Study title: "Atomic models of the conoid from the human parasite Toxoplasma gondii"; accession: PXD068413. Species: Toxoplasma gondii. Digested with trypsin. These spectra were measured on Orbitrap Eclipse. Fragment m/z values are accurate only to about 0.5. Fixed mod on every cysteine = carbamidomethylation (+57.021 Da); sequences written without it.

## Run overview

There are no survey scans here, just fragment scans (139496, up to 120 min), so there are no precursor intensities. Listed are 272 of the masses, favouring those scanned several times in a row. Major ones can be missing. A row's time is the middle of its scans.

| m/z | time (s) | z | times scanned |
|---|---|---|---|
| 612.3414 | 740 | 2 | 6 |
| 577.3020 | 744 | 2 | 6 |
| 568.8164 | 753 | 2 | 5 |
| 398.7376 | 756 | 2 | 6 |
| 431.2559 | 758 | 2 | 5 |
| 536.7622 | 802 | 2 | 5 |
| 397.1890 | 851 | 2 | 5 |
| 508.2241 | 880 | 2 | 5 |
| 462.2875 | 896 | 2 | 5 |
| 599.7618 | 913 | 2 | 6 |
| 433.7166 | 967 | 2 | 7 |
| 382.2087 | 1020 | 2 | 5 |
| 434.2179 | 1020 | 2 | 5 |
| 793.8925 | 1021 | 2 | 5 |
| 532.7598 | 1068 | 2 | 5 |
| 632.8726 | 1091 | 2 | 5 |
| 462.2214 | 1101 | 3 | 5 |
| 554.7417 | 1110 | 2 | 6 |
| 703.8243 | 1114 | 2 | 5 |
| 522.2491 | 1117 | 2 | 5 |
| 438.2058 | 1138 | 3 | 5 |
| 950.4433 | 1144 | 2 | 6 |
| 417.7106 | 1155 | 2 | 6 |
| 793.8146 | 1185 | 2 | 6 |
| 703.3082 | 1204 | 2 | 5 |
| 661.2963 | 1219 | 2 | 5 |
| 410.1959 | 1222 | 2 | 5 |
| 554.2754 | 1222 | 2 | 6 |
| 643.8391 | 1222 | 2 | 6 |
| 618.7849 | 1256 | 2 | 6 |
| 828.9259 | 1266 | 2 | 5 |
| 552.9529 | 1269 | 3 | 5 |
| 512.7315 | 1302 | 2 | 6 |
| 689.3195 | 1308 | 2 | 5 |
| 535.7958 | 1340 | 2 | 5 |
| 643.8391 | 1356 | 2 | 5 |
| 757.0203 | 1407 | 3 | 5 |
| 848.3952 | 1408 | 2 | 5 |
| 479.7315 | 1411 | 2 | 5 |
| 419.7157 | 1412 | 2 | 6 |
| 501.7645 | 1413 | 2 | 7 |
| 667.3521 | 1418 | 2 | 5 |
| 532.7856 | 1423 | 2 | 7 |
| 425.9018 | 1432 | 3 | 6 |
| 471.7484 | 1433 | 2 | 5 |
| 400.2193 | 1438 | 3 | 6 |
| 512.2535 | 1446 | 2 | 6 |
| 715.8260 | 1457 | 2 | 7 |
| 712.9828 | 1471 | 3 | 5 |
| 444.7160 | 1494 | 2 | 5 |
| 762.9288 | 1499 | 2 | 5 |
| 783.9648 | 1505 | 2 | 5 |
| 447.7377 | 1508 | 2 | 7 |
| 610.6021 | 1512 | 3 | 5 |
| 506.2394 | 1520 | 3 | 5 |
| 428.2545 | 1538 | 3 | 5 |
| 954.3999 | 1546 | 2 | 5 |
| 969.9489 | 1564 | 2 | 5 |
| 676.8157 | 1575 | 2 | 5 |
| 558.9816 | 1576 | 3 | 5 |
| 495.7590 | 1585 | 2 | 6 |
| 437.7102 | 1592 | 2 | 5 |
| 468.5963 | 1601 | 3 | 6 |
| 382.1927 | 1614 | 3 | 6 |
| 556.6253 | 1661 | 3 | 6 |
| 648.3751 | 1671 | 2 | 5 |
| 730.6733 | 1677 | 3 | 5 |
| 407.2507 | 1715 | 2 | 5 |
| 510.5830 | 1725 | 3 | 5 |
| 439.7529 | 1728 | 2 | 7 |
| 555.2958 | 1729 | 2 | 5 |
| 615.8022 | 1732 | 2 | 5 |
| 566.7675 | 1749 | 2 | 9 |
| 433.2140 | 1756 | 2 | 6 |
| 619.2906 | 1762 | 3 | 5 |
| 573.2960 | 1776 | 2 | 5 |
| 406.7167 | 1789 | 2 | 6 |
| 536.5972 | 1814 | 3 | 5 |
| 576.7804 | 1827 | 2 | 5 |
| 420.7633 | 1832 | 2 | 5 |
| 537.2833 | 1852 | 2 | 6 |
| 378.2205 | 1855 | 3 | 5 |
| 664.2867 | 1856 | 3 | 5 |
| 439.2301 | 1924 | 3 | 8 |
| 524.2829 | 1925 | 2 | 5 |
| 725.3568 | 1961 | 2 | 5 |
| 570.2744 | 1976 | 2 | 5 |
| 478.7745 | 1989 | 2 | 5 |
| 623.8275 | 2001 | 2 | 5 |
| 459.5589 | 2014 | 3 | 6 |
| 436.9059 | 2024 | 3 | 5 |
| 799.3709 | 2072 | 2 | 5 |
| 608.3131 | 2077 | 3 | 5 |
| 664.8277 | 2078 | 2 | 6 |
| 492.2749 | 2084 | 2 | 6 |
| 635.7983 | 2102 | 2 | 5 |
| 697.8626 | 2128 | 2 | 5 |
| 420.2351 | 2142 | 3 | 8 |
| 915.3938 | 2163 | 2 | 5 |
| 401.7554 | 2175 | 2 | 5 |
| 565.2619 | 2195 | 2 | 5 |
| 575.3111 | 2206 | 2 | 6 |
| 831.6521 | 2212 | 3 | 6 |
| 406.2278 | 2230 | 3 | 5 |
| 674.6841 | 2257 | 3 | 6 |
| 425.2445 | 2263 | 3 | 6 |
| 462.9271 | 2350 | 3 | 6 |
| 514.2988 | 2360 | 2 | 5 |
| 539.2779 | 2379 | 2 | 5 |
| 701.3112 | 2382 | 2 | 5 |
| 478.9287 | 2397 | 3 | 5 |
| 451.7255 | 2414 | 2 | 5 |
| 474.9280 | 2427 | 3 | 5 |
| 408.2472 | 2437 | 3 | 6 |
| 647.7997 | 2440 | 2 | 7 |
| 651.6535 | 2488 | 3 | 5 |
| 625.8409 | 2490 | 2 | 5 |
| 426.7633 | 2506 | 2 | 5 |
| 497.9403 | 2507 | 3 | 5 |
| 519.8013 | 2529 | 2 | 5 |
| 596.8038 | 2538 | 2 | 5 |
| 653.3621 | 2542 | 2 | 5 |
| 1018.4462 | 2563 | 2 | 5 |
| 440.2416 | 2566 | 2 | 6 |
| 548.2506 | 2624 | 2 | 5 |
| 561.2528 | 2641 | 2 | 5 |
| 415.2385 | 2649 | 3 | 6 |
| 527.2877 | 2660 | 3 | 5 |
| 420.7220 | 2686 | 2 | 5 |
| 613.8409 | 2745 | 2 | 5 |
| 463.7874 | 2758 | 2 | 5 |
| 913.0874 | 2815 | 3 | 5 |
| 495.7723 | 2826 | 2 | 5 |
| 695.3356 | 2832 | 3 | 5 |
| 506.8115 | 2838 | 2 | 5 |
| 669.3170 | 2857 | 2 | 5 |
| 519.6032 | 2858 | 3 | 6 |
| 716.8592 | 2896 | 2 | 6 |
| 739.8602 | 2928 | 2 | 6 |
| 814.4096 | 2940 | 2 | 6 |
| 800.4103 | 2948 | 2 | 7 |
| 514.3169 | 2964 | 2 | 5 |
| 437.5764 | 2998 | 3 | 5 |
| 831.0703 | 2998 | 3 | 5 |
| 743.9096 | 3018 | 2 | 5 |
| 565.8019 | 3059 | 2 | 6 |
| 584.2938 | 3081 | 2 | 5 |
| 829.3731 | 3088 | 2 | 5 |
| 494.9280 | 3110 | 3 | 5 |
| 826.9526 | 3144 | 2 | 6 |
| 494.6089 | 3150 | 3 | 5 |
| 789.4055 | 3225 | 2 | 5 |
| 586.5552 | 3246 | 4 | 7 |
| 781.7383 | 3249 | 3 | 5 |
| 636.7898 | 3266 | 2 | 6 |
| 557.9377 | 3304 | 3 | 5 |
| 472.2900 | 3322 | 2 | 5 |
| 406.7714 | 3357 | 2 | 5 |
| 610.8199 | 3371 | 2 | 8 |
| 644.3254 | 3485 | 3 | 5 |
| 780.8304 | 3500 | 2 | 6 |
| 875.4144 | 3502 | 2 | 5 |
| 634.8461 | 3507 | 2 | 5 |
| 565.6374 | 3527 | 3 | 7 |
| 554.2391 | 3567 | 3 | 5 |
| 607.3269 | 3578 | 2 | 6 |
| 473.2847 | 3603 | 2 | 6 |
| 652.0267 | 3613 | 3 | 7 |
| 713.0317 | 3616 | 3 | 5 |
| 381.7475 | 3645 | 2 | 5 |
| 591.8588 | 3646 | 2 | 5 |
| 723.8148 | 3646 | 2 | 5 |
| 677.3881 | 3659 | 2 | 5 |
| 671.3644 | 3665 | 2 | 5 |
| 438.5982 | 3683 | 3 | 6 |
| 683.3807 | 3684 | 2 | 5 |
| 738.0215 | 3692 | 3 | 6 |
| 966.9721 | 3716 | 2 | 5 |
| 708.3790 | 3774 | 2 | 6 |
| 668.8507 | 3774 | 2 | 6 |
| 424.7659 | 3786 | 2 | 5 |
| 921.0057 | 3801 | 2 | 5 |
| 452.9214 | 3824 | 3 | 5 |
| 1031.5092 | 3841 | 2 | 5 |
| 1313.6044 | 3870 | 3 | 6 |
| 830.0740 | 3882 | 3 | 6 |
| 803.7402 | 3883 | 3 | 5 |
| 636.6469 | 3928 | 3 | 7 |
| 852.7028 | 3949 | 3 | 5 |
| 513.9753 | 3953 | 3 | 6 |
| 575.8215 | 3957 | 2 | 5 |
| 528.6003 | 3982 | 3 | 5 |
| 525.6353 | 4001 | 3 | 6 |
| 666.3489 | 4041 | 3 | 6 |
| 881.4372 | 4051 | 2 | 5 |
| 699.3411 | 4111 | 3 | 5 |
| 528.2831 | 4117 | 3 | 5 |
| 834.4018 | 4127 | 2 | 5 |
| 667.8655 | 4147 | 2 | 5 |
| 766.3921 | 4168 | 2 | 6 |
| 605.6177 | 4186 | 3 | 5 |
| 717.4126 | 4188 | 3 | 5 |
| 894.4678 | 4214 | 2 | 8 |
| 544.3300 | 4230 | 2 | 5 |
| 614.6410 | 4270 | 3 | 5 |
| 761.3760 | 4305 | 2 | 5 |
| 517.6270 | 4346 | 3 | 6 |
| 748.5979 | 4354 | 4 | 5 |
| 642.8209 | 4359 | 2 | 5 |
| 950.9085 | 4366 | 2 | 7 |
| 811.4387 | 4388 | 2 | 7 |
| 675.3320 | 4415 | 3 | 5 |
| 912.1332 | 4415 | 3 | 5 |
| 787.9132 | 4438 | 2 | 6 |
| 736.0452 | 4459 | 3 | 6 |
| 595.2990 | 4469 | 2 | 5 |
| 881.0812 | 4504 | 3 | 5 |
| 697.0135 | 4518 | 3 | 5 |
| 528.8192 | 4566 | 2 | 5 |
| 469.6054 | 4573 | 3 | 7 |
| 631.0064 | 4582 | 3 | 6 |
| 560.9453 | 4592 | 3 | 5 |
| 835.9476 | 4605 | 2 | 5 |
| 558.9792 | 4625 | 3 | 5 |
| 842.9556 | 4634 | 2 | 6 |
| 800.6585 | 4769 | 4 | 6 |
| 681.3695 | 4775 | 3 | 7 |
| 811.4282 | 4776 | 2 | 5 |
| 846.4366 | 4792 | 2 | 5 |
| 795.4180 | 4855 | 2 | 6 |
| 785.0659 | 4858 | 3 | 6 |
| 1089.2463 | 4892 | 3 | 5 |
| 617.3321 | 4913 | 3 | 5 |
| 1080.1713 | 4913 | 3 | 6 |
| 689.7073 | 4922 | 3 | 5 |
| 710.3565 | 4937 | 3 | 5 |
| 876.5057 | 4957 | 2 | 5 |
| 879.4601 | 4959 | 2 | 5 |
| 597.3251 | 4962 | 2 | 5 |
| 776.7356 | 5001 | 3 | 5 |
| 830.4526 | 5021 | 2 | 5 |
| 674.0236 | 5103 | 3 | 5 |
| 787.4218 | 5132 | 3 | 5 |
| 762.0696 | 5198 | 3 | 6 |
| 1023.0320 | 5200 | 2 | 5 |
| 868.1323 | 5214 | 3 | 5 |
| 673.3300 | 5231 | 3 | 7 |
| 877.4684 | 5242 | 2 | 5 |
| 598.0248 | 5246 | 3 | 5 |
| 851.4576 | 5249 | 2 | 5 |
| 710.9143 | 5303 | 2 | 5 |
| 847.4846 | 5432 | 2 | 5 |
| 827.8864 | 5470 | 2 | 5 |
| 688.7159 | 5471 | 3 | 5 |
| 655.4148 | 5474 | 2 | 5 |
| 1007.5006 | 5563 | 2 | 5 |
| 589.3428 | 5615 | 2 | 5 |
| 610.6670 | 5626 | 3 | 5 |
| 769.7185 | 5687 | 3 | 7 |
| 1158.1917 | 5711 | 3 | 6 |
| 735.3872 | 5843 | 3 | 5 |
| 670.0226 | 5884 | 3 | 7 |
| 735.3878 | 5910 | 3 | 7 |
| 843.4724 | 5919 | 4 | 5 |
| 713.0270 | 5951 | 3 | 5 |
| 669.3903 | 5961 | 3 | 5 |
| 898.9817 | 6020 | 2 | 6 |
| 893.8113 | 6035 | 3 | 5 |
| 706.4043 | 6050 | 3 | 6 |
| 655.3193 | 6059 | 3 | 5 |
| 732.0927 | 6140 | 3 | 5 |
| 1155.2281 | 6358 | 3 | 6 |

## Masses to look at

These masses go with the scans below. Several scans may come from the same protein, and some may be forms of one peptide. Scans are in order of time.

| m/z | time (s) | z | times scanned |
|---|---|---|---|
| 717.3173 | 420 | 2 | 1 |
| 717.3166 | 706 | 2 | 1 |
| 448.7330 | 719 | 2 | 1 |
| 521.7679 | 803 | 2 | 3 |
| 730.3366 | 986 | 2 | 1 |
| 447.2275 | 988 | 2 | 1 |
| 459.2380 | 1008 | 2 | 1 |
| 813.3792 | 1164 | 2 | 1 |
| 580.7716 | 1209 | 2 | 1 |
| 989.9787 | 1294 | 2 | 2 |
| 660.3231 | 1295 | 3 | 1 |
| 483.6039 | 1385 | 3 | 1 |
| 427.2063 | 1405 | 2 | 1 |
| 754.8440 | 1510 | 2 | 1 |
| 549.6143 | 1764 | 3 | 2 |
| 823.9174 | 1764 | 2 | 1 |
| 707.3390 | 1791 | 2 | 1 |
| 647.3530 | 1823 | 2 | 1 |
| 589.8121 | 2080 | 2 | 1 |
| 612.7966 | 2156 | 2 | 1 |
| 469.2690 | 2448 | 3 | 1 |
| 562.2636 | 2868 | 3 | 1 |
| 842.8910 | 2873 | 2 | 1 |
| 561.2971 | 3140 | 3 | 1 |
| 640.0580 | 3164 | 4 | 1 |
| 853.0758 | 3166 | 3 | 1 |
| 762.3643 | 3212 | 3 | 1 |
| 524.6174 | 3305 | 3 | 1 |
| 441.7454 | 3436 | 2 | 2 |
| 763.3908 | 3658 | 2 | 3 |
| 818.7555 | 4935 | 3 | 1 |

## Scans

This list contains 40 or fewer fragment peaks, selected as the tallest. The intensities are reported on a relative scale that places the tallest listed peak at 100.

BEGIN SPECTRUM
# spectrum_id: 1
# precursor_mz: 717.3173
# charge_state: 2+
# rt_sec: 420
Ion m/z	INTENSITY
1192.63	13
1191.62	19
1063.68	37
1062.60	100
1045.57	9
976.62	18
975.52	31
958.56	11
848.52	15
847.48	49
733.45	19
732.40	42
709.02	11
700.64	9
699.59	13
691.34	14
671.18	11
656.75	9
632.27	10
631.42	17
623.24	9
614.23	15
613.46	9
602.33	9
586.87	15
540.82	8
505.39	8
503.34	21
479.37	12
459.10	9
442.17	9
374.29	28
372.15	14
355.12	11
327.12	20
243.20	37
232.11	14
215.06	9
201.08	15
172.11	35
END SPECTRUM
Suggested sequence: GNAESQDTQEAAGR
Probability correct: 99%
Other contenders: -
Protein: Uncharacterized protein (TGRH88_005090, A0A7J6KDA0)
Peaks accounted for: 172.11 [b2], 215.06 [a3 or y2-NH3], 232.11 [y2], 243.20 [b3], 355.12 [b4-NH3], 372.15 [b4], 374.29 [y4], 442.17 [b5-NH3], 479.37 [y9-H2O(2+)], 503.34 [y5], 613.46 [y6-H2O], 631.42 [y6], 732.40 [y7], 733.45 [y7 isotope], 847.48 [y8], 848.52 [y8 isotope], 958.56 [y9-NH3], 975.52 [y9], 976.62 [y9 isotope], 1045.57 [y10-NH3], 1062.60 [y10], 1063.68 [y10 isotope], 1191.62 [y11], 1192.63 [y11 isotope]

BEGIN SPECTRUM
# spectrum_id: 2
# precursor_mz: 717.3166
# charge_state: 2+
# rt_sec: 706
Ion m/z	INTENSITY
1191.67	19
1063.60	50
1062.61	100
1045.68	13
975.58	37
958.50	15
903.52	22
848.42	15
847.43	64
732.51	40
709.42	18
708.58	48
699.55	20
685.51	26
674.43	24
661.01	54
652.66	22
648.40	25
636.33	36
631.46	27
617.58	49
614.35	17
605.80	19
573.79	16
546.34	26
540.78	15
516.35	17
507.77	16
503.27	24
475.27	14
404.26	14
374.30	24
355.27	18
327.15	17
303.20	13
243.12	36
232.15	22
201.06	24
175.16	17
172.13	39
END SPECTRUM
Same precursor as scan 1, but 5 min later. Recurring here: scan 1's y4, y5, y6, y7, y8, y9, y10 and y11.
Suggested sequence: GNAESQDTQEAAGR
Probability correct: 99%
Other contenders: -
Protein: Uncharacterized protein (TGRH88_005090, A0A7J6KDA0)
Peaks accounted for: 172.13 [b2], 175.16 [y1], 232.15 [y2], 243.12 [b3], 303.20 [y3], 355.27 [b4-NH3], 374.30 [y4], 503.27 [y5], 614.35 [y6-NH3], 631.46 [y6], 708.58 [precursor-H2O(2+)], 732.51 [y7], 847.43 [y8], 848.42 [y8 isotope], 958.50 [y9-NH3], 975.58 [y9], 1062.61 [y10], 1063.60 [y10 isotope], 1191.67 [y11]

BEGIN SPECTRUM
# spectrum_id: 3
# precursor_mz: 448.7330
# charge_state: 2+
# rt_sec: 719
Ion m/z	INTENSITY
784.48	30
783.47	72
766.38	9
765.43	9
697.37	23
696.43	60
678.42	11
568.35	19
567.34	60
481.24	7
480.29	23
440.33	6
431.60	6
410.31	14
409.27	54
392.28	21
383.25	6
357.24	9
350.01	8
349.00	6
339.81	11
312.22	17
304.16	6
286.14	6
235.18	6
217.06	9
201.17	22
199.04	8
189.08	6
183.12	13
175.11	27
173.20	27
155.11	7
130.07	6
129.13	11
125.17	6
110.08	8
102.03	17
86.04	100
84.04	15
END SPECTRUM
Suggested sequence: LSESAPHR
Probability correct: 99%
Other contenders: -
Protein: Uncharacterized protein (TGRH88_005090, A0A7J6KDA0)
Peaks accounted for: 110.08 [immonium H], 173.20 [a2], 175.11 [y1], 183.12 [b2-H2O], 201.17 [b2], 312.22 [y2 or b3-H2O], 339.81 [y6-H2O(2+)], 349.00 [y6(2+)], 383.25 [y7-H2O(2+)], 392.28 [y3-NH3 or y7(2+)], 409.27 [y3], 410.31 [y3 isotope], 480.29 [y4], 481.24 [y4 isotope], 567.34 [y5], 568.35 [y5 isotope], 678.42 [y6-H2O], 696.43 [y6], 697.37 [y6 isotope], 765.43 [y7-H2O], 783.47 [y7], 784.48 [y7 isotope]

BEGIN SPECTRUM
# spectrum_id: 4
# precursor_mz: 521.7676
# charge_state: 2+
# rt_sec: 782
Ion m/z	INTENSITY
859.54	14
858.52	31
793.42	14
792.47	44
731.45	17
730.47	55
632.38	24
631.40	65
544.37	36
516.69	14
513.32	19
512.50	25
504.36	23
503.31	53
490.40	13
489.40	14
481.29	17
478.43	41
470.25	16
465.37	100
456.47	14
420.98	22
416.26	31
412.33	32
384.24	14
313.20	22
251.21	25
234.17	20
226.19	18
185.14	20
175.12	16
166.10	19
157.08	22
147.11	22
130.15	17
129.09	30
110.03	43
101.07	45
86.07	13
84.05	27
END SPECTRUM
Suggested sequence: SPQVQSPGSR
Probability correct: 99%
Other contenders: -
Protein: Uncharacterized protein (TGRH88_005090, A0A7J6KDA0)
Peaks accounted for: 157.08 [a2 or y1-H2O], 175.12 [y1], 185.14 [b2], 313.20 [b3], 384.24 [a4], 412.33 [b4], 416.26 [y4], 420.98 [y8-H2O(2+)], 478.43 [y9(2+)], 503.31 [y5], 504.36 [y5 isotope], 631.40 [y6], 632.38 [y6 isotope], 730.47 [y7], 731.45 [y7 isotope], 858.52 [y8], 859.54 [y8 isotope]

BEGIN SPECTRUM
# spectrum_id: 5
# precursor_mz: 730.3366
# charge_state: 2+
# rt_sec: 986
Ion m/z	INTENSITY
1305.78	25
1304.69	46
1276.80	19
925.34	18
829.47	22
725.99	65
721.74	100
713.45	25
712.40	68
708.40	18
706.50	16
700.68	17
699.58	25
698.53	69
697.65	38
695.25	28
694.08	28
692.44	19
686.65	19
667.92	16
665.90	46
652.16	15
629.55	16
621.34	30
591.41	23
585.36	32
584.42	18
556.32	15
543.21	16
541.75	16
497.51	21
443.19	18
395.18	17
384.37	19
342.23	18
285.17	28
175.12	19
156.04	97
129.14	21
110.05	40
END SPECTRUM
Suggested sequence: VRLTDEDSTTGEH
Probability correct: 99%
Other contenders: -
Protein: Uncharacterized protein (TGRH88_005090, A0A7J6KDA0)
Peaks accounted for: 110.05 [immonium H], 156.04 [y1], 285.17 [y2], 342.23 [y3], 443.19 [y4], 585.36 [b5], 721.74 [precursor-H2O(2+)], 829.47 [b7], 1304.69 [b12], 1305.78 [b12 isotope]

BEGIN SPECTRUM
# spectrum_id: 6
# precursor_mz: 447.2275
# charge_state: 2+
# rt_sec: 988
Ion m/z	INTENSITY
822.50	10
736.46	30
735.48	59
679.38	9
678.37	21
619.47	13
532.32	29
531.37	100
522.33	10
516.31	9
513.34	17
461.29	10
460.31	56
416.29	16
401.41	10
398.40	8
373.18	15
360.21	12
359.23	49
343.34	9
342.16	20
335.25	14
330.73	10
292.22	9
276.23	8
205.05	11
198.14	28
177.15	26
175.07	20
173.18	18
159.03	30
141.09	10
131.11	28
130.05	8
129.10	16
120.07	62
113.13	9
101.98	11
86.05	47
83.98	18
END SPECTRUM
Suggested sequence: ASGFATPSR
Probability correct: 99%
Other contenders: -
Protein: Uncharacterized protein (TGRH88_005090, A0A7J6KDA0)
Peaks accounted for: 120.07 [immonium F], 131.11 [a2], 141.09 [b2-H2O], 159.03 [b2], 175.07 [y1], 198.14 [b3-H2O], 342.16 [y3-NH3], 359.23 [y3], 360.21 [y3 isotope], 416.29 [b5-H2O], 460.31 [y4], 461.29 [y4 isotope], 513.34 [y5-H2O], 531.37 [y5], 532.32 [y5 isotope], 678.37 [y6], 679.38 [y6 isotope], 735.48 [y7], 736.46 [y7 isotope], 822.50 [y8]

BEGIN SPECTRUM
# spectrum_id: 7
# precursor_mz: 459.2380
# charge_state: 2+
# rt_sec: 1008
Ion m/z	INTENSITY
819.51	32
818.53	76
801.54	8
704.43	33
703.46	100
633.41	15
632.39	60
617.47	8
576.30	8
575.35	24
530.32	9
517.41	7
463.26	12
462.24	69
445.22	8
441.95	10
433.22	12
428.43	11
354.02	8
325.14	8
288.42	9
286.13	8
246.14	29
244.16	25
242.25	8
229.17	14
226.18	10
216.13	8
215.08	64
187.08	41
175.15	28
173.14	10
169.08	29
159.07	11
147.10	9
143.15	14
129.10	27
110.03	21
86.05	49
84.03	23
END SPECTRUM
Suggested sequence: VDAGISEAR
Probability correct: 99%
Other contenders: -
Protein: Uncharacterized protein (TGRH88_005090, A0A7J6KDA0)
Peaks accounted for: 86.05 [immonium L/I], 175.15 [y1], 187.08 [a2], 215.08 [b2], 229.17 [y2-NH3], 246.14 [y2], 286.13 [b3], 288.42 [y5(2+)], 325.14 [b4-H2O], 445.22 [y4-NH3], 462.24 [y4], 463.26 [y4 isotope], 575.35 [y5], 576.30 [y5 isotope], 632.39 [y6], 633.41 [y6 isotope], 703.46 [y7], 704.43 [y7 isotope], 801.54 [y8-NH3], 818.53 [y8], 819.51 [y8 isotope]

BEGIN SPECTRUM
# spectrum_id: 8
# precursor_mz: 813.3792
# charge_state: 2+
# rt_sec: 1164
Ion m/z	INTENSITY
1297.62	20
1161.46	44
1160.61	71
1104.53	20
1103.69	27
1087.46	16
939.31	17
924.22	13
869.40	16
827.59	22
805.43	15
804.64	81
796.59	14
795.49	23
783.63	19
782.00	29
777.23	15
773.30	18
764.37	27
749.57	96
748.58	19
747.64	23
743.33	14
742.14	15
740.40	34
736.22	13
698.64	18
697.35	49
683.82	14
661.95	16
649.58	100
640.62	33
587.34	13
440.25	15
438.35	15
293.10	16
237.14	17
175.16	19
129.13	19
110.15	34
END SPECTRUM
Suggested sequence: KTVHGSFGDFSQCR
Probability correct: 99%
Other contenders: -
Protein: Uncharacterized protein (TGRH88_005090, A0A7J6KDA0)
Peaks accounted for: 110.15 [immonium H], 175.16 [y1], 438.35 [a4], 649.58 [y11(2+)], 697.35 [y5], 740.40 [b7-NH3 or y13-H2O(2+)], 749.57 [y13(2+)], 804.64 [precursor-H2O(2+)], 869.40 [y7], 1103.69 [y9], 1104.53 [y9 isotope], 1160.61 [y10], 1161.46 [y10 isotope], 1297.62 [y11]

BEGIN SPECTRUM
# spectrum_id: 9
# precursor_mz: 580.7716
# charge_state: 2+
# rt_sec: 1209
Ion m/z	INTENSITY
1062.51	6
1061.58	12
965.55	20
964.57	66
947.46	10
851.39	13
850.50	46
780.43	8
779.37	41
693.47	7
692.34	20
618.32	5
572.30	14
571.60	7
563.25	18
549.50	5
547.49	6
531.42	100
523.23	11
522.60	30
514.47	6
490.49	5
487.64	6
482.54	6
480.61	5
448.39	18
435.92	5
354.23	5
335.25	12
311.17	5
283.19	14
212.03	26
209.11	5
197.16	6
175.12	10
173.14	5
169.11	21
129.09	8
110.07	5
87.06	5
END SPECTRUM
Suggested sequence: VPNASEDICR
Probability correct: 99%
Other contenders: -
Protein: Uncharacterized protein (TGRH88_005090, A0A7J6KDA0)
Peaks accounted for: 169.11 [a2], 175.12 [y1], 197.16 [b2], 283.19 [a3], 311.17 [b3], 335.25 [y2], 354.23 [a4], 448.39 [y3], 531.42 [y9(2+)], 563.25 [y4], 692.34 [y5], 693.47 [y5 isotope], 779.37 [y6], 780.43 [y6 isotope], 850.50 [y7], 851.39 [y7 isotope], 947.46 [y8-NH3], 964.57 [y8], 965.55 [y8 isotope], 1061.58 [y9], 1062.51 [y9 isotope]

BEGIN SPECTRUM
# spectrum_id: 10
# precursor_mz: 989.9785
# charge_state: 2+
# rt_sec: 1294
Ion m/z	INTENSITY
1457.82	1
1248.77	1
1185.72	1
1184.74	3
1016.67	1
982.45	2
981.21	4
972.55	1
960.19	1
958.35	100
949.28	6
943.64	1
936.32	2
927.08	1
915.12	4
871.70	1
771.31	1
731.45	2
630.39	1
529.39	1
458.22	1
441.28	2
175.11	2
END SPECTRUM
Suggested sequence: ASSELSRPSEM(+15.99)GTTAPVSR
Probability correct: 90%
Other contenders: -
Protein: Uncharacterized protein (TGRH88_005090, A0A7J6KDA0)
Peaks accounted for: 175.11 [y1], 458.22 [y4], 529.39 [y5], 630.39 [y6], 981.21 [precursor-H2O(2+)]

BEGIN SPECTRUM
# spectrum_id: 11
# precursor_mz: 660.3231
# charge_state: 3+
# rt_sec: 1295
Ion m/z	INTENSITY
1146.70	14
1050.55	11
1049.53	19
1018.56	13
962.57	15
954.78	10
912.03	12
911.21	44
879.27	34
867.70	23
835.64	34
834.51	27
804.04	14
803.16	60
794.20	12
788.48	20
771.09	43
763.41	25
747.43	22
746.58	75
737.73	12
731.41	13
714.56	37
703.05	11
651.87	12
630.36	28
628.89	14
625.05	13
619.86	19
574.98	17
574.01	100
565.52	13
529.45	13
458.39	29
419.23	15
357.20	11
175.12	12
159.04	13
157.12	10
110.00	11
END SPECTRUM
The same neutral mass as scan 10, at another charge and at about the same time. The peaks in common include that scan's y1, y5 and y6.
Suggested sequence: ASSELSRPSEM(+15.99)GTTAPVSR
Probability correct: 99%
Other contenders: -
Protein: Uncharacterized protein (TGRH88_005090, A0A7J6KDA0)
Peaks accounted for: 157.12 [y1-H2O], 159.04 [b2], 175.12 [y1], 458.39 [y4 or b9(2+)], 529.45 [y5], 625.05 [y12(2+) or b12(2+)], 630.36 [y6], 703.05 [y13(2+)], 731.41 [y7 or b7], 746.58 [y14(2+)], 788.48 [y8], 803.16 [y15(2+)], 867.70 [y16(2+)], 911.21 [y17(2+)], 954.78 [y18(2+)]

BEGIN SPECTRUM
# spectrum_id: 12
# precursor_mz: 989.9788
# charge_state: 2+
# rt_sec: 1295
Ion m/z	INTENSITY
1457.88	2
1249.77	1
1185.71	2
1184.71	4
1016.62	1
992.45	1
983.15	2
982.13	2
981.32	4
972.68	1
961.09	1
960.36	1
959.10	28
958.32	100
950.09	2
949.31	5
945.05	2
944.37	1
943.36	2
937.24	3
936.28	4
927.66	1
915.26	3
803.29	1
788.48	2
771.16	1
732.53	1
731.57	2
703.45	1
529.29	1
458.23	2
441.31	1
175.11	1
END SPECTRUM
The same precursor as scan 10 and at about the same time. The peaks in common include that scan's y1, y4 and y5.
Suggested sequence: ASSELSRPSEM(+15.99)GTTAPVSR
Probability correct: 90%
Other contenders: -
Protein: Uncharacterized protein (TGRH88_005090, A0A7J6KDA0)
Peaks accounted for: 175.11 [y1], 458.23 [y4], 529.29 [y5], 788.48 [y8], 915.26 [b9]

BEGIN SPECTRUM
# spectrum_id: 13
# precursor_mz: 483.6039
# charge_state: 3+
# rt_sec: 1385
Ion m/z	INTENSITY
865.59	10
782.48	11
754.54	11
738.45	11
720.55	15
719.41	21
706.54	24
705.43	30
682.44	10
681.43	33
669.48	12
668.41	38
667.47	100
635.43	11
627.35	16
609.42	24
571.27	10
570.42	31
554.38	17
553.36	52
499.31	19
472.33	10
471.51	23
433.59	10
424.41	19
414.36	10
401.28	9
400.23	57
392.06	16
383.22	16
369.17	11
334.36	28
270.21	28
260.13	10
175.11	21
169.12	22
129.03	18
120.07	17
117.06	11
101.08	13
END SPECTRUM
Suggested sequence: RIPGEQTPAVPQR
Probability correct: 99%
Other contenders: -
Protein: Uncharacterized protein (TGRH88_005090, A0A7J6KDA0)
Peaks accounted for: 175.11 [y1], 270.21 [b2], 334.36 [y6(2+)], 392.06 [b7(2+)], 400.23 [y3], 401.28 [y3 isotope], 424.41 [b4], 499.31 [y4], 553.36 [b5], 554.38 [b5 isotope], 570.42 [y5], 571.27 [y5 isotope], 667.47 [y6], 668.41 [y6 isotope], 681.43 [b6], 682.44 [b6 isotope], 782.48 [b7]

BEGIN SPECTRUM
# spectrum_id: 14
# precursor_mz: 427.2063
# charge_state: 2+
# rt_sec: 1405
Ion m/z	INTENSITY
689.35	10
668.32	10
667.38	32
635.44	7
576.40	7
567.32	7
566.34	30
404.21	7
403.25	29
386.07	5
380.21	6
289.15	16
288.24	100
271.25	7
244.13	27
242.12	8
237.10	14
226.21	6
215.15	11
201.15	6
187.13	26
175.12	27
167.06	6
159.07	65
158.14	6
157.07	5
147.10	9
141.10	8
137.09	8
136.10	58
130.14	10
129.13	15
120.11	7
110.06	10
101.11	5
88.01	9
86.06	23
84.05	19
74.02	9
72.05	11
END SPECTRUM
Suggested sequence: DATYDLR
Probability correct: 80%
Other contenders: something unlisted (20%)
Protein: Uncharacterized protein (TGRH88_005090, A0A7J6KDA0), if the peptide is right
Peaks accounted for: 86.06 [immonium L/I], 88.01 [a1], 136.10 [immonium Y], 157.07 [y1-H2O], 158.14 [y1-NH3], 159.07 [a2], 175.12 [y1], 187.13 [b2], 271.25 [y2-NH3], 288.24 [y2], 403.25 [y3], 404.21 [y3 isotope], 566.34 [y4], 567.32 [y4 isotope], 667.38 [y5], 668.32 [y5 isotope]

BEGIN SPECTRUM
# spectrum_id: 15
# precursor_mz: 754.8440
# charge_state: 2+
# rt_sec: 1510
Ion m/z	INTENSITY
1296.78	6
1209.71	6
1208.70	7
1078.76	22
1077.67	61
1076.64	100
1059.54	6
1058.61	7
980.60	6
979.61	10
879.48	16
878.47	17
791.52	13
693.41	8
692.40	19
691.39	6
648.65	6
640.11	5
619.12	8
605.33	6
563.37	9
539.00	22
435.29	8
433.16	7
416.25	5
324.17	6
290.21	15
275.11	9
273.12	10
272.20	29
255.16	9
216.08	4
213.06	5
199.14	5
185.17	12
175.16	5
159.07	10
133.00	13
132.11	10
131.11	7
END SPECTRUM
Suggested sequence: SAGGCPTSVEQYPR
Probability correct: 99%
Other contenders: -
Protein: Uncharacterized protein (TGRH88_005090, A0A7J6KDA0)
Peaks accounted for: 131.11 [a2], 159.07 [b2], 175.16 [y1], 199.14 [b3-NH3], 216.08 [b3], 255.16 [b4-H2O or y2-NH3], 272.20 [y2], 273.12 [b4], 416.25 [b5-NH3], 433.16 [b5], 435.29 [y3], 539.00 [y9(2+)], 563.37 [y4], 619.12 [y10(2+)], 692.40 [y5], 693.41 [y5 isotope], 791.52 [y6], 878.47 [y7], 979.61 [y8], 980.60 [y8 isotope], 1058.61 [y9-H2O], 1076.64 [y9], 1077.67 [y9 isotope]

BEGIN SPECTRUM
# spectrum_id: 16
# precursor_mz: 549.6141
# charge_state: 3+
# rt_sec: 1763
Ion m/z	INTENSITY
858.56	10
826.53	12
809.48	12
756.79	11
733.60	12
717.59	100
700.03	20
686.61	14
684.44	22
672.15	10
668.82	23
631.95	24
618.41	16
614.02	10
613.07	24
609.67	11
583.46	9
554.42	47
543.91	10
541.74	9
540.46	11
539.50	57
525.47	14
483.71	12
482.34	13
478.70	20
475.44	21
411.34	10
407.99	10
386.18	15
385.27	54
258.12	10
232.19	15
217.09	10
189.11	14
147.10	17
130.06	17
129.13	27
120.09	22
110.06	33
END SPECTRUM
Suggested sequence: RLDPTTHQQFFEK
Probability correct: 99%
Other contenders: -
Protein: Uncharacterized protein (TGRH88_005090, A0A7J6KDA0)
Peaks accounted for: 110.06 [immonium H], 120.09 [immonium F], 129.13 [a1 or y1-H2O], 147.10 [y1], 258.12 [y2-H2O], 385.27 [b3], 386.18 [b3 isotope], 411.34 [b7(2+)], 475.44 [b8(2+)], 482.34 [b4 or y7(2+)], 539.50 [b9(2+)], 543.91 [precursor-H2O(3+)], 583.46 [b5 or y9(2+)], 613.07 [b10(2+)], 631.95 [y10(2+)], 684.44 [b6], 686.61 [b11(2+)], 826.53 [y6]

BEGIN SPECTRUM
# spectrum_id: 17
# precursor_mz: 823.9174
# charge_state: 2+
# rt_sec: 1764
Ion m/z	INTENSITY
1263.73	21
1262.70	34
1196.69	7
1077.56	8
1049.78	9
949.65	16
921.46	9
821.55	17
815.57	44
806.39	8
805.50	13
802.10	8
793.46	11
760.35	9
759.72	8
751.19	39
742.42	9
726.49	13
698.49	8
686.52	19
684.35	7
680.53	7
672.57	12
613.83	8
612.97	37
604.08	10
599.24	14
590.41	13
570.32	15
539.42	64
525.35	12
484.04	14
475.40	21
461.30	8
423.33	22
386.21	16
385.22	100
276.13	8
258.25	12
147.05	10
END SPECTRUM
Same neutral mass as scan 16, at another charge and at about the same time. The peaks in common include scan 16's b3, b6, b8(2+), b9(2+), b10(2+), b11(2+) and y1.
Suggested sequence: RLDPTTHQQFFEK
Probability correct: 99%
Other contenders: -
Protein: Uncharacterized protein (TGRH88_005090, A0A7J6KDA0)
Peaks accounted for: 147.05 [y1], 258.25 [y2-H2O], 276.13 [y2], 385.22 [b3], 386.21 [b3 isotope], 423.33 [y3], 475.40 [b8(2+)], 539.42 [b9(2+)], 570.32 [y4], 612.97 [b10(2+)], 684.35 [b6], 686.52 [b11(2+)], 698.49 [y5], 751.19 [b12(2+)], 793.46 [a7], 821.55 [b7], 949.65 [b8], 1077.56 [b9], 1196.69 [a10], 1262.70 [y10], 1263.73 [y10 isotope]

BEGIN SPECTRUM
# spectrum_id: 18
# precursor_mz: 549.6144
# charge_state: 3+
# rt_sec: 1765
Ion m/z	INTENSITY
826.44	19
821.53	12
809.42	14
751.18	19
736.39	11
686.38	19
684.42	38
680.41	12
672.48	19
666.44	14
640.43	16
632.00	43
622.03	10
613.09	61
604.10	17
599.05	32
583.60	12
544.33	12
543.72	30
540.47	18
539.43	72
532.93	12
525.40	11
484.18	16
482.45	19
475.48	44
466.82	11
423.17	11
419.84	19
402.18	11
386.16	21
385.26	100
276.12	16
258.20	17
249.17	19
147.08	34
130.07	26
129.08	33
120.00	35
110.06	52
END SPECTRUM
Same precursor as scan 16 and at about the same time. The peaks in common include scan 16's b6, b8(2+), b9(2+), b10(2+), b11(2+), y1, y6 and y10(2+).
Suggested sequence: RLDPTTHQQFFEK
Probability correct: 99%
Other contenders: -
Protein: Uncharacterized protein (TGRH88_005090, A0A7J6KDA0)
Peaks accounted for: 110.06 [immonium H], 120.00 [immonium F], 129.08 [a1 or y1-H2O], 147.08 [y1], 258.20 [y2-H2O], 276.12 [y2], 385.26 [b3], 386.16 [b3 isotope], 423.17 [y3], 475.48 [b8(2+)], 482.45 [y7(2+) or b4], 532.93 [y8(2+)], 539.43 [b9(2+)], 543.72 [precursor-H2O(3+)], 583.60 [y9(2+)], 613.09 [b10(2+)], 632.00 [y10(2+)], 666.44 [b6-H2O], 680.41 [y5-H2O or y11-H2O(2+)], 684.42 [b6], 686.38 [b11(2+)], 751.18 [b12(2+)], 809.42 [y6-NH3], 821.53 [b7], 826.44 [y6]

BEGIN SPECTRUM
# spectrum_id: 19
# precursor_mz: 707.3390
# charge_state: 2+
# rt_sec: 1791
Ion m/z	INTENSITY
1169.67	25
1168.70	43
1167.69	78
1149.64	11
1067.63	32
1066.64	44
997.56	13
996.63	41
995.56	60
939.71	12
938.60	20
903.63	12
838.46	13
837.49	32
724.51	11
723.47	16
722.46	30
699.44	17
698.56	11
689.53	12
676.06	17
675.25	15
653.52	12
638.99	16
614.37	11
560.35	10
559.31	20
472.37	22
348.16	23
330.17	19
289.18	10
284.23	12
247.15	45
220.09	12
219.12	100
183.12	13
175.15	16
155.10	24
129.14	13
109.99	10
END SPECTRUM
Suggested sequence: M(+15.99)VTAGTDYSPVTR
Probability correct: 99%
Other contenders: -
Protein: Uncharacterized protein (TGRH88_005090, A0A7J6KDA0)
Peaks accounted for: 175.15 [y1], 219.12 [a2], 247.15 [b2], 330.17 [b3-H2O], 348.16 [b3], 472.37 [y4], 559.31 [y5 or b6-H2O], 698.56 [precursor-H2O(2+)], 722.46 [y6], 723.47 [y6 isotope], 837.49 [y7], 838.46 [y7 isotope], 938.60 [y8], 939.71 [y8 isotope], 995.56 [y9], 996.63 [y9 isotope], 1066.64 [y10], 1067.63 [y10 isotope], 1149.64 [y11-H2O], 1167.69 [y11], 1168.70 [y11 isotope]

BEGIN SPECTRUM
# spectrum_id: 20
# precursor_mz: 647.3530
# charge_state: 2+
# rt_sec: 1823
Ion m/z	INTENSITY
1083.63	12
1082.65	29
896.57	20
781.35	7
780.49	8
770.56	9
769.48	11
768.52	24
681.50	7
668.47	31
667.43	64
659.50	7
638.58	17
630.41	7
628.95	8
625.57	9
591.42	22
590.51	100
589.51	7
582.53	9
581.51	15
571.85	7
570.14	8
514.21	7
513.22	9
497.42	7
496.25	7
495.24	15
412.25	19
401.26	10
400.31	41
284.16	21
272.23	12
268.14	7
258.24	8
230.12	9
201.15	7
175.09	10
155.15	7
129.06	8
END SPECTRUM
Suggested sequence: IPGEQTPAVPQR isolated at M+1
Probability correct: 99%
Other contenders: -
Protein: Uncharacterized protein (TGRH88_005090, A0A7J6KDA0)
Peaks accounted for: 175.09 [y1], 268.14 [b3], 400.31 [y3], 401.26 [y3 isotope], 497.42 [a5], 513.22 [y9(2+)], 581.51 [y11-H2O(2+)], 590.51 [y11(2+)], 667.43 [y6], 668.47 [y6 isotope], 768.52 [y7], 769.48 [y7 isotope], 896.57 [y8], 1082.65 [y10], 1083.63 [y10 isotope]

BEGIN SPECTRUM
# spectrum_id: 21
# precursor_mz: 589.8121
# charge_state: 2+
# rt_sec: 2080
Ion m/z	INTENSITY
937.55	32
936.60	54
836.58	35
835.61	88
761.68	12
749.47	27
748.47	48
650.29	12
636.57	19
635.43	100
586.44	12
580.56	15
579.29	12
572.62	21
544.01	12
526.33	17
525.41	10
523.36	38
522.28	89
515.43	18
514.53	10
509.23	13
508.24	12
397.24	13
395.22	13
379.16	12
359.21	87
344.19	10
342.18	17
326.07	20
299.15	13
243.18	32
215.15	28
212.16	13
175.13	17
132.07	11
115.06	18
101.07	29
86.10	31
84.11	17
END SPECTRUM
Suggested sequence: GGQTSLLYPSR
Probability correct: 99%
Other contenders: -
Protein: Uncharacterized protein (TGRH88_005090, A0A7J6KDA0)
Peaks accounted for: 86.10 [immonium L/I], 115.06 [b2], 175.13 [y1], 215.15 [a3], 243.18 [b3], 342.18 [y3-NH3], 344.19 [b4], 359.21 [y3], 522.28 [y4], 523.36 [y4 isotope], 526.33 [b6-H2O], 635.43 [y5], 636.57 [y5 isotope], 748.47 [y6], 749.47 [y6 isotope], 835.61 [y7], 836.58 [y7 isotope], 936.60 [y8], 937.55 [y8 isotope]

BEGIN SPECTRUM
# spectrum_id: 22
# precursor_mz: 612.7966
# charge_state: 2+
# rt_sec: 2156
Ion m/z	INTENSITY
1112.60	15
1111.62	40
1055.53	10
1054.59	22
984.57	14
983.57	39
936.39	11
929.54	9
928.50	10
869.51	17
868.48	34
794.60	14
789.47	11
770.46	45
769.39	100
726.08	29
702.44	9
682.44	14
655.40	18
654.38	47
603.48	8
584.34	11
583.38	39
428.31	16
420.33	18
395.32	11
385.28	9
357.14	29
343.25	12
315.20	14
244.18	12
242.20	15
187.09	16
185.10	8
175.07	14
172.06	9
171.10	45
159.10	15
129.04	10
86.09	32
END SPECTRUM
Suggested sequence: LGADVDAYTGSR
Probability correct: 99%
Other contenders: -
Protein: Uncharacterized protein (TGRH88_005090, A0A7J6KDA0)
Peaks accounted for: 171.10 [b2], 175.07 [y1], 242.20 [b3], 244.18 [y2-H2O], 357.14 [b4], 385.28 [y7(2+)], 420.33 [y4], 428.31 [a5], 583.38 [y5], 584.34 [y5 isotope], 654.38 [y6], 655.40 [y6 isotope], 769.39 [y7], 770.46 [y7 isotope], 868.48 [y8], 869.51 [y8 isotope], 983.57 [y9], 984.57 [y9 isotope], 1054.59 [y10], 1055.53 [y10 isotope], 1111.62 [y11], 1112.60 [y11 isotope]

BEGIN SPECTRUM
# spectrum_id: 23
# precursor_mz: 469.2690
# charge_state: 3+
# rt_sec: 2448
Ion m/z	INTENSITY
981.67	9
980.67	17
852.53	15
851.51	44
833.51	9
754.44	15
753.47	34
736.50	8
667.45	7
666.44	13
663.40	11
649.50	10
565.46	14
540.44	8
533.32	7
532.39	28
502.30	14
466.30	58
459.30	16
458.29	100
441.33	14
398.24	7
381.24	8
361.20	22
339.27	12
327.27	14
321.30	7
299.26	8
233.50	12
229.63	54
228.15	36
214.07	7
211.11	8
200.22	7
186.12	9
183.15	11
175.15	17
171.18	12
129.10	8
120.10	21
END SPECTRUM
Suggested sequence: INVVGGISTVPHGR
Probability correct: 99%
Other contenders: -
Protein: Uncharacterized protein (TGRH88_005090, A0A7J6KDA0)
Peaks accounted for: 175.15 [y1], 200.22 [a2], 211.11 [b2-NH3], 228.15 [b2], 299.26 [a3], 327.27 [b3], 398.24 [a4], 466.30 [y4], 540.44 [b6 or y11(2+)], 565.46 [y5], 649.50 [y6-NH3], 666.44 [y6], 667.45 [y6 isotope], 736.50 [y7-NH3], 753.47 [y7], 754.44 [y7 isotope], 980.67 [y10], 981.67 [y10 isotope]

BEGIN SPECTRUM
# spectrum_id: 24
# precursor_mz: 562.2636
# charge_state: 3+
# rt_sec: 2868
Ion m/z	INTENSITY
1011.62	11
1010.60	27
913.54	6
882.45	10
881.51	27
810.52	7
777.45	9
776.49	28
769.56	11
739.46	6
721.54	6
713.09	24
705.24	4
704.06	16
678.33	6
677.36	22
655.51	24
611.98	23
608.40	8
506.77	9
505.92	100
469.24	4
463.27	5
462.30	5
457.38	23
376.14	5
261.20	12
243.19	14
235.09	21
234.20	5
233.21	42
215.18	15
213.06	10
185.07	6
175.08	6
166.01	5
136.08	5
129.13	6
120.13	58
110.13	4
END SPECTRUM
Suggested sequence: FLDSPDPHVDVCQR
Probability correct: 99%
Other contenders: -
Protein: Uncharacterized protein (TGRH88_005090, A0A7J6KDA0)
Peaks accounted for: 110.13 [immonium H], 120.13 [immonium F], 175.08 [y1], 233.21 [a2], 243.19 [b2-H2O], 261.20 [b2], 457.38 [y7(2+)], 505.92 [y8(2+)], 611.98 [y10(2+) or b11(2+)], 655.51 [y11(2+)], 677.36 [y5], 678.33 [y5 isotope], 704.06 [y12-H2O(2+)], 713.09 [y12(2+)], 769.56 [y13(2+)], 776.49 [y6], 777.45 [y6 isotope], 913.54 [y7], 1010.60 [y8], 1011.62 [y8 isotope]

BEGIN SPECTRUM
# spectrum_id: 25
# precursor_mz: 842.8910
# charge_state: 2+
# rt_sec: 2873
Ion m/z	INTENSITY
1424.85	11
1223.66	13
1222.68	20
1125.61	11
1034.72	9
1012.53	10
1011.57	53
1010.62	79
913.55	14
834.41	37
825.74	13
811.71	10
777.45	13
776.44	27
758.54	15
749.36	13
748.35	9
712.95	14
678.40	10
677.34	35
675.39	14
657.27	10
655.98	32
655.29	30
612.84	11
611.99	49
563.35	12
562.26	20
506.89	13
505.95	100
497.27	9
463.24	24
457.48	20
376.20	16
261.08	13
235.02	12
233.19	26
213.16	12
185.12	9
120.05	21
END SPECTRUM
The same neutral mass as scan 24, at another charge and at about the same time. Shared peaks include that scan's y5, y6, y7, y7(2+), y8, y8(2+), y11(2+) and y12(2+).
Suggested sequence: FLDSPDPHVDVCQR
Probability correct: 99%
Other contenders: -
Protein: Uncharacterized protein (TGRH88_005090, A0A7J6KDA0)
Peaks accounted for: 233.19 [a2], 261.08 [b2], 376.20 [b3], 457.48 [y7(2+)], 463.24 [y3 or b4], 505.95 [y8(2+)], 562.26 [y4], 611.99 [y10(2+) or b11(2+)], 655.29 [y11(2+)], 657.27 [b6-H2O], 675.39 [b6], 677.34 [y5], 678.40 [y5 isotope], 712.95 [y12(2+)], 776.44 [y6], 777.45 [y6 isotope], 913.55 [y7], 1010.62 [y8], 1011.57 [y8 isotope], 1125.61 [y9], 1222.68 [b11 or y10], 1424.85 [y12]

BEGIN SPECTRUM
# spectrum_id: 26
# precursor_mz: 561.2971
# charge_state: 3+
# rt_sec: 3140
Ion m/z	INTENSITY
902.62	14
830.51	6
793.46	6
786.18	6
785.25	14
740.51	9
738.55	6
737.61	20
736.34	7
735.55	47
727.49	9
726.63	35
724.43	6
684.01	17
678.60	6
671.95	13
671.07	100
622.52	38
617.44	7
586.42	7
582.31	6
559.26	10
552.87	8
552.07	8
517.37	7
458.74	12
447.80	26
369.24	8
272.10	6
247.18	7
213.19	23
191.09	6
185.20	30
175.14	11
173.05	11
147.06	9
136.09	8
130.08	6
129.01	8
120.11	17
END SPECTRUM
Suggested sequence: LVEPPTELEDVERR
Probability correct: 99%
Other contenders: -
Protein: Uncharacterized protein (TGRH88_005090, A0A7J6KDA0)
Peaks accounted for: 175.14 [y1], 185.20 [a2], 213.19 [b2], 447.80 [y11(3+)], 458.74 [y7(2+)], 559.26 [y4], 622.52 [y10(2+)], 671.07 [y11(2+)], 726.63 [y12-H2O(2+)], 735.55 [y12(2+)], 785.25 [y13(2+)]

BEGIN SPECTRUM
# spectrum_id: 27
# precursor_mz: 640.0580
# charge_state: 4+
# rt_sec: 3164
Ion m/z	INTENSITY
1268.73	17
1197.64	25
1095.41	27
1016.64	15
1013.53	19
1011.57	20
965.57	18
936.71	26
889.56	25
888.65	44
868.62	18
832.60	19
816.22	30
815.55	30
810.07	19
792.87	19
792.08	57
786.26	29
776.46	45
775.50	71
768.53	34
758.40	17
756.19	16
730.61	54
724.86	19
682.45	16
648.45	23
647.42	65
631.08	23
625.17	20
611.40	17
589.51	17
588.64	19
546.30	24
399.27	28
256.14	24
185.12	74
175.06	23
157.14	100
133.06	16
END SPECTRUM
Suggested sequence: IAAISTEHATEAGECQLQTFSHR
Probability correct: 99%
Other contenders: -
Protein: Uncharacterized protein (TGRH88_005090, A0A7J6KDA0)
Peaks accounted for: 157.14 [a2 or y1-H2O], 175.06 [y1], 185.12 [b2], 256.14 [b3], 399.27 [y3], 546.30 [y4], 647.42 [y5], 648.45 [y5 isotope], 730.61 [y19(3+)], 758.40 [y6-NH3], 775.50 [y6], 776.46 [y6 isotope], 792.08 [y21(3+)], 815.55 [y22(3+)], 832.60 [y14(2+)], 888.65 [y7], 889.56 [y7 isotope], 936.71 [y16(2+)], 1016.64 [y8], 1095.41 [y19(2+)]

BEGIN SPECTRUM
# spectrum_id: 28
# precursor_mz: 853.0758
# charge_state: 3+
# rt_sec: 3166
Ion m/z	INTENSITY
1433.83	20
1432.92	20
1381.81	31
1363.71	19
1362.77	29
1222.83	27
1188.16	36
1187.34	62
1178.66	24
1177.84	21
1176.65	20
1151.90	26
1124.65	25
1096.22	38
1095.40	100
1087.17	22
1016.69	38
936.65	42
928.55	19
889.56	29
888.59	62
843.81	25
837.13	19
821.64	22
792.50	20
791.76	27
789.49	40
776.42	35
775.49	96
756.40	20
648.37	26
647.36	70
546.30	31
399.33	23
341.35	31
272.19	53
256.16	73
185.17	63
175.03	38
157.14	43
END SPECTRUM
Same neutral mass as scan 27, at another charge and at about the same time. The peaks in common include scan 27's y4, y5, y6, y7, y8, y16(2+), y19(2+) and y21(3+).
Suggested sequence: IAAISTEHATEAGECQLQTFSHR
Probability correct: 99%
Other contenders: -
Protein: Uncharacterized protein (TGRH88_005090, A0A7J6KDA0)
Peaks accounted for: 157.14 [a2 or y1-H2O], 175.03 [y1], 185.17 [b2], 256.16 [b3], 399.33 [y3], 546.30 [y4], 647.36 [y5], 648.37 [y5 isotope], 775.49 [y6], 776.42 [y6 isotope], 791.76 [y21(3+)], 888.59 [y7], 889.56 [y7 isotope], 936.65 [y16(2+)], 1016.69 [y8], 1095.40 [y19(2+)], 1124.65 [b11], 1151.90 [y20(2+)], 1176.65 [y9], 1187.34 [y21(2+)], 1222.83 [y22(2+)], 1362.77 [y11], 1363.71 [y11 isotope], 1381.81 [b14]

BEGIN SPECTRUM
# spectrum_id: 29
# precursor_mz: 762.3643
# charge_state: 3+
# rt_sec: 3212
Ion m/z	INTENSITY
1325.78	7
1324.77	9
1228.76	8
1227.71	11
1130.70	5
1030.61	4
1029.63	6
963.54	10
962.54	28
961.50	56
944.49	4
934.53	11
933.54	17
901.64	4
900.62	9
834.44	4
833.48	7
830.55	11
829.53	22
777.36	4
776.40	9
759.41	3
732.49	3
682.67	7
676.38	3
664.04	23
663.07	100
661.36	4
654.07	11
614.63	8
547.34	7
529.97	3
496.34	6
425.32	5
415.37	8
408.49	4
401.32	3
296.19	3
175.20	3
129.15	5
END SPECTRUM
Suggested sequence: RDFQNDGQPPTEAPSEDLLR
Probability correct: 99%
Other contenders: -
Protein: Uncharacterized protein (TGRH88_005090, A0A7J6KDA0)
Peaks accounted for: 129.15 [a1], 175.20 [y1], 415.37 [y7(2+)], 529.97 [b9(2+)], 547.34 [b4], 614.63 [y11(2+)], 654.07 [y12-H2O(2+)], 661.36 [b5], 663.07 [y12(2+)], 732.49 [y6], 759.41 [b6-NH3], 776.40 [b6], 829.53 [y7], 830.55 [y7 isotope], 833.48 [b7], 834.44 [b7 isotope], 900.62 [y8], 901.64 [y8 isotope], 933.54 [a8], 944.49 [b8-NH3], 961.50 [b8], 962.54 [b8 isotope], 1029.63 [y9], 1030.61 [y9 isotope], 1130.70 [y10], 1227.71 [y11], 1228.76 [y11 isotope], 1324.77 [y12], 1325.78 [y12 isotope]

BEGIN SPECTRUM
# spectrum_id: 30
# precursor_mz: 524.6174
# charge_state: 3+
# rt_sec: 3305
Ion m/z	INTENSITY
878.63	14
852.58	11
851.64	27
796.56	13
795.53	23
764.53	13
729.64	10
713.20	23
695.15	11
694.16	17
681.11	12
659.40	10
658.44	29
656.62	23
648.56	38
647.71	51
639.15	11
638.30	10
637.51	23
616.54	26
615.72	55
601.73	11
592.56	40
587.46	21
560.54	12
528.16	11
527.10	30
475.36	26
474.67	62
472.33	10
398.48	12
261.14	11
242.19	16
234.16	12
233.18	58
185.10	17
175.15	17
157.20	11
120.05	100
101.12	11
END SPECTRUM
Suggested sequence: FLQLQM(+15.99)HALEVAR
Probability correct: 99%
Other contenders: -
Protein: Uncharacterized protein (TGRH88_005090, A0A7J6KDA0)
Peaks accounted for: 120.05 [immonium F], 157.20 [y1-H2O], 175.15 [y1], 233.18 [a2], 261.14 [b2], 398.48 [y7(2+)], 587.46 [y5], 592.56 [y10(2+)], 656.62 [y11(2+)], 658.44 [y6], 659.40 [y6 isotope], 713.20 [y12(2+)], 795.53 [y7], 796.56 [y7 isotope]

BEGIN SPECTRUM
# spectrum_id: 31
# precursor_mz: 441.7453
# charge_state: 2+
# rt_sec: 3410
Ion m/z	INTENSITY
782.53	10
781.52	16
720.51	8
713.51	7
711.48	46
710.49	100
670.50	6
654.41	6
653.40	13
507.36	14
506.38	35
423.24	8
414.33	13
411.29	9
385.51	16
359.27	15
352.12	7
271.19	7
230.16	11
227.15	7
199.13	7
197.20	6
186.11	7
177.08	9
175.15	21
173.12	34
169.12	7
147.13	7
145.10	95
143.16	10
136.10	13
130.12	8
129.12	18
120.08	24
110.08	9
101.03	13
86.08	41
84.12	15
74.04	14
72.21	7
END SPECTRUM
Suggested sequence: TAGFFALR
Probability correct: 99%
Other contenders: -
Protein: Uncharacterized protein (TGRH88_005090, A0A7J6KDA0)
Peaks accounted for: 74.04 [a1], 86.08 [immonium L/I], 120.08 [immonium F], 145.10 [a2], 173.12 [b2], 175.15 [y1], 230.16 [b3], 271.19 [y2-NH3], 359.27 [y3], 506.38 [y4], 507.36 [y4 isotope], 653.40 [y5], 654.41 [y5 isotope], 710.49 [y6], 711.48 [y6 isotope], 781.52 [y7], 782.53 [y7 isotope]

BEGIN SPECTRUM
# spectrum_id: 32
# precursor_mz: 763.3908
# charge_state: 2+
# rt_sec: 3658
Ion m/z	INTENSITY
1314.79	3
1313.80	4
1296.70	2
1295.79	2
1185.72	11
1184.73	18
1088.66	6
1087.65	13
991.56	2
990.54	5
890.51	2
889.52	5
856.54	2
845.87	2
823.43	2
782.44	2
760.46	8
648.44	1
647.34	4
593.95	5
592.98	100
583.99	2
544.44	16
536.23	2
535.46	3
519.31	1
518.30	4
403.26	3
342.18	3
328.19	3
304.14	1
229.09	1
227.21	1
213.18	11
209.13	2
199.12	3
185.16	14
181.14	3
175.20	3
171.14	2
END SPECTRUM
Compared with scan 26, this peptide measures about 156.10 Da lighter. Shared peaks include that scan's b2 and y1. Shifted by that mass, divided by the ion's charge: that scan's y4 to 403.26 (y3 here), y10(2+) to 544.44 (y9(2+) here), y11(2+) to 592.98 (y10(2+) here).
Suggested sequence: LVEPPTELEDVER
Probability correct: 99%
Other contenders: -
Protein: Uncharacterized protein (TGRH88_005090, A0A7J6KDA0)
Peaks accounted for: 175.20 [y1], 185.16 [a2], 213.18 [b2], 304.14 [y2], 342.18 [b3], 403.26 [y3], 535.46 [y9-H2O(2+)], 544.44 [y9(2+)], 583.99 [y10-H2O(2+)], 592.98 [y10(2+)], 647.34 [y5], 648.44 [y5 isotope], 760.46 [y6], 889.52 [y7], 890.51 [y7 isotope], 1087.65 [y9], 1088.66 [y9 isotope], 1184.73 [y10], 1185.72 [y10 isotope], 1295.79 [y11-H2O], 1313.80 [y11], 1314.79 [y11 isotope]

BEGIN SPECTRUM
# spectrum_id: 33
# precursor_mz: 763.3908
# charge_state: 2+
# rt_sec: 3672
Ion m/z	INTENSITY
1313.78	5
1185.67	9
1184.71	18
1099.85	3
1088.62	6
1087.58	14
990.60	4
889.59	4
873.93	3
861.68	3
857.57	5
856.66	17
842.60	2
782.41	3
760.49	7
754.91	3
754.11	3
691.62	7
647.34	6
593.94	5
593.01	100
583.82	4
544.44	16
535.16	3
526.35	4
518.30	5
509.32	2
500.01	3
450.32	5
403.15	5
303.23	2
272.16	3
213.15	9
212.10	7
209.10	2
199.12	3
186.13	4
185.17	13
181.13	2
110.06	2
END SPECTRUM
Same precursor as scan 32 and at about the same time. Shared peaks include that scan's y5, y6, y7, y9, y9(2+), y10, y10(2+) and y11.
Suggested sequence: LVEPPTELEDVER
Probability correct: 99%
Other contenders: -
Protein: Uncharacterized protein (TGRH88_005090, A0A7J6KDA0)
Peaks accounted for: 185.17 [a2], 213.15 [b2], 403.15 [y3], 544.44 [y9(2+)], 593.01 [y10(2+)], 647.34 [y5], 760.49 [y6], 861.68 [b8-H2O], 889.59 [y7], 1087.58 [y9], 1088.62 [y9 isotope], 1184.71 [y10], 1185.67 [y10 isotope], 1313.78 [y11]

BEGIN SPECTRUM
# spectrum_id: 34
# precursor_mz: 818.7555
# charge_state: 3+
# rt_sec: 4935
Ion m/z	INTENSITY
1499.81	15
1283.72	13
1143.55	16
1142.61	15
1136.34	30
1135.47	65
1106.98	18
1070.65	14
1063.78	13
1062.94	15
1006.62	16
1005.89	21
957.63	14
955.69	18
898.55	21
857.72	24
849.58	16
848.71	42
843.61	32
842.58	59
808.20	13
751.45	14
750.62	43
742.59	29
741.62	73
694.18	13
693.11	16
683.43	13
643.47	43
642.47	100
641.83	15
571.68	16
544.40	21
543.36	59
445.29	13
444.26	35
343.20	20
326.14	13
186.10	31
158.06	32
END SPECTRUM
Suggested sequence: NAGSDTDRPLDIEDLTVVVTPAR
Probability correct: 99%
Other contenders: -
Protein: Uncharacterized protein (TGRH88_005090, A0A7J6KDA0)
Peaks accounted for: 158.06 [a2], 186.10 [b2], 326.14 [y3-NH3], 343.20 [y3], 444.26 [y4], 543.36 [y5], 544.40 [y5 isotope], 571.68 [b11(2+)], 642.47 [y6], 643.47 [y6 isotope], 693.11 [b13(2+)], 741.62 [y7], 742.59 [y7 isotope], 750.62 [b14(2+)], 842.58 [y8], 843.61 [y8 isotope], 848.71 [b16-H2O(2+)], 857.72 [b16(2+)], 955.69 [y9], 1005.89 [y18(2+) or b19(2+)], 1062.94 [y19(2+)], 1070.65 [y10], 1106.98 [y20(2+)], 1135.47 [y21(2+)], 1142.61 [b11], 1499.81 [b14]

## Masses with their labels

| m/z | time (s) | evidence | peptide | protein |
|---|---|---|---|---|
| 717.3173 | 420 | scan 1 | GNAESQDTQEAAGR | Uncharacterized protein (A0A7J6KDA0) |
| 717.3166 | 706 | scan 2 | GNAESQDTQEAAGR | Uncharacterized protein (A0A7J6KDA0) |
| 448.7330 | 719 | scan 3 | LSESAPHR | Uncharacterized protein (A0A7J6KDA0) |
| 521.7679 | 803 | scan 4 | SPQVQSPGSR | Uncharacterized protein (A0A7J6KDA0) |
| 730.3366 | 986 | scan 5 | VRLTDEDSTTGEH | Uncharacterized protein (A0A7J6KDA0) |
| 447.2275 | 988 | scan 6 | ASGFATPSR | Uncharacterized protein (A0A7J6KDA0) |
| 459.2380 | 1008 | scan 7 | VDAGISEAR | Uncharacterized protein (A0A7J6KDA0) |
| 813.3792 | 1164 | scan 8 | KTVHGSFGDFSQCR | Uncharacterized protein (A0A7J6KDA0) |
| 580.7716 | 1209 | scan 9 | VPNASEDICR | Uncharacterized protein (A0A7J6KDA0) |
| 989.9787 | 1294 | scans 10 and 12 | ASSELSRPSEM(+15.99)GTTAPVSR | Uncharacterized protein (A0A7J6KDA0) |
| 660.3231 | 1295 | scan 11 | ASSELSRPSEM(+15.99)GTTAPVSR | Uncharacterized protein (A0A7J6KDA0) |
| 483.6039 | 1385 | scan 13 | RIPGEQTPAVPQR | Uncharacterized protein (A0A7J6KDA0) |
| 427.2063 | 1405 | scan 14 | DATYDLR (uncertain) | Uncharacterized protein (A0A7J6KDA0), if the peptide is right |
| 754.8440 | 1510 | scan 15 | SAGGCPTSVEQYPR | Uncharacterized protein (A0A7J6KDA0) |
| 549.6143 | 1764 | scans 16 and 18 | RLDPTTHQQFFEK | Uncharacterized protein (A0A7J6KDA0) |
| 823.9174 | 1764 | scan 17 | RLDPTTHQQFFEK | Uncharacterized protein (A0A7J6KDA0) |
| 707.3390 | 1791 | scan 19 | M(+15.99)VTAGTDYSPVTR | Uncharacterized protein (A0A7J6KDA0) |
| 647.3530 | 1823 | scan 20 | IPGEQTPAVPQR isolated at M+1 | Uncharacterized protein (A0A7J6KDA0) |
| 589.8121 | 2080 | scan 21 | GGQTSLLYPSR | Uncharacterized protein (A0A7J6KDA0) |
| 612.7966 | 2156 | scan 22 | LGADVDAYTGSR | Uncharacterized protein (A0A7J6KDA0) |
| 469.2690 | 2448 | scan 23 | INVVGGISTVPHGR | Uncharacterized protein (A0A7J6KDA0) |
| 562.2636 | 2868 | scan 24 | FLDSPDPHVDVCQR | Uncharacterized protein (A0A7J6KDA0) |
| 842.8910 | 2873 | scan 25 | FLDSPDPHVDVCQR | Uncharacterized protein (A0A7J6KDA0) |
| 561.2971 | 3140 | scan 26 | LVEPPTELEDVERR | Uncharacterized protein (A0A7J6KDA0) |
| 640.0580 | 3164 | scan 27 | IAAISTEHATEAGECQLQTFSHR | Uncharacterized protein (A0A7J6KDA0) |
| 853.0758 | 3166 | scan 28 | IAAISTEHATEAGECQLQTFSHR | Uncharacterized protein (A0A7J6KDA0) |
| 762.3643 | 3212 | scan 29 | RDFQNDGQPPTEAPSEDLLR | Uncharacterized protein (A0A7J6KDA0) |
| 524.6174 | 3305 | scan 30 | FLQLQM(+15.99)HALEVAR | Uncharacterized protein (A0A7J6KDA0) |
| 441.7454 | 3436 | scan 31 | TAGFFALR | Uncharacterized protein (A0A7J6KDA0) |
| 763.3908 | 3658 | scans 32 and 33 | LVEPPTELEDVER | Uncharacterized protein (A0A7J6KDA0) |
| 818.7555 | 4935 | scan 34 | NAGSDTDRPLDIEDLTVVVTPAR | Uncharacterized protein (A0A7J6KDA0) |

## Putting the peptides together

- Scans 1, 2, 3, 4, 5, 6, 7, 8, 9, 10, 11, 12, 13, 15, 16, 17, 18, 19, 20, 21, 22, 23, 24, 25, 26, 27, 28, 29, 30, 31, 32, 33 and 34: 25 peptides of Uncharacterized protein (TGRH88_005090, A0A7J6KDA0). These scans cover residues 409-422, 437-445, 453-460, 466-484, 574-596, 608-630, 651-684, 696-708, 777-789, 840-850, 901-912, 931-940, 1037-1049, 1103-1130, 1141-1154, 1218-1225, 1246-1254, 1348-1357, 1386-1399, 1461-1473 and 1507-1519 of its 1519 residues. Scan 14 may belong here too.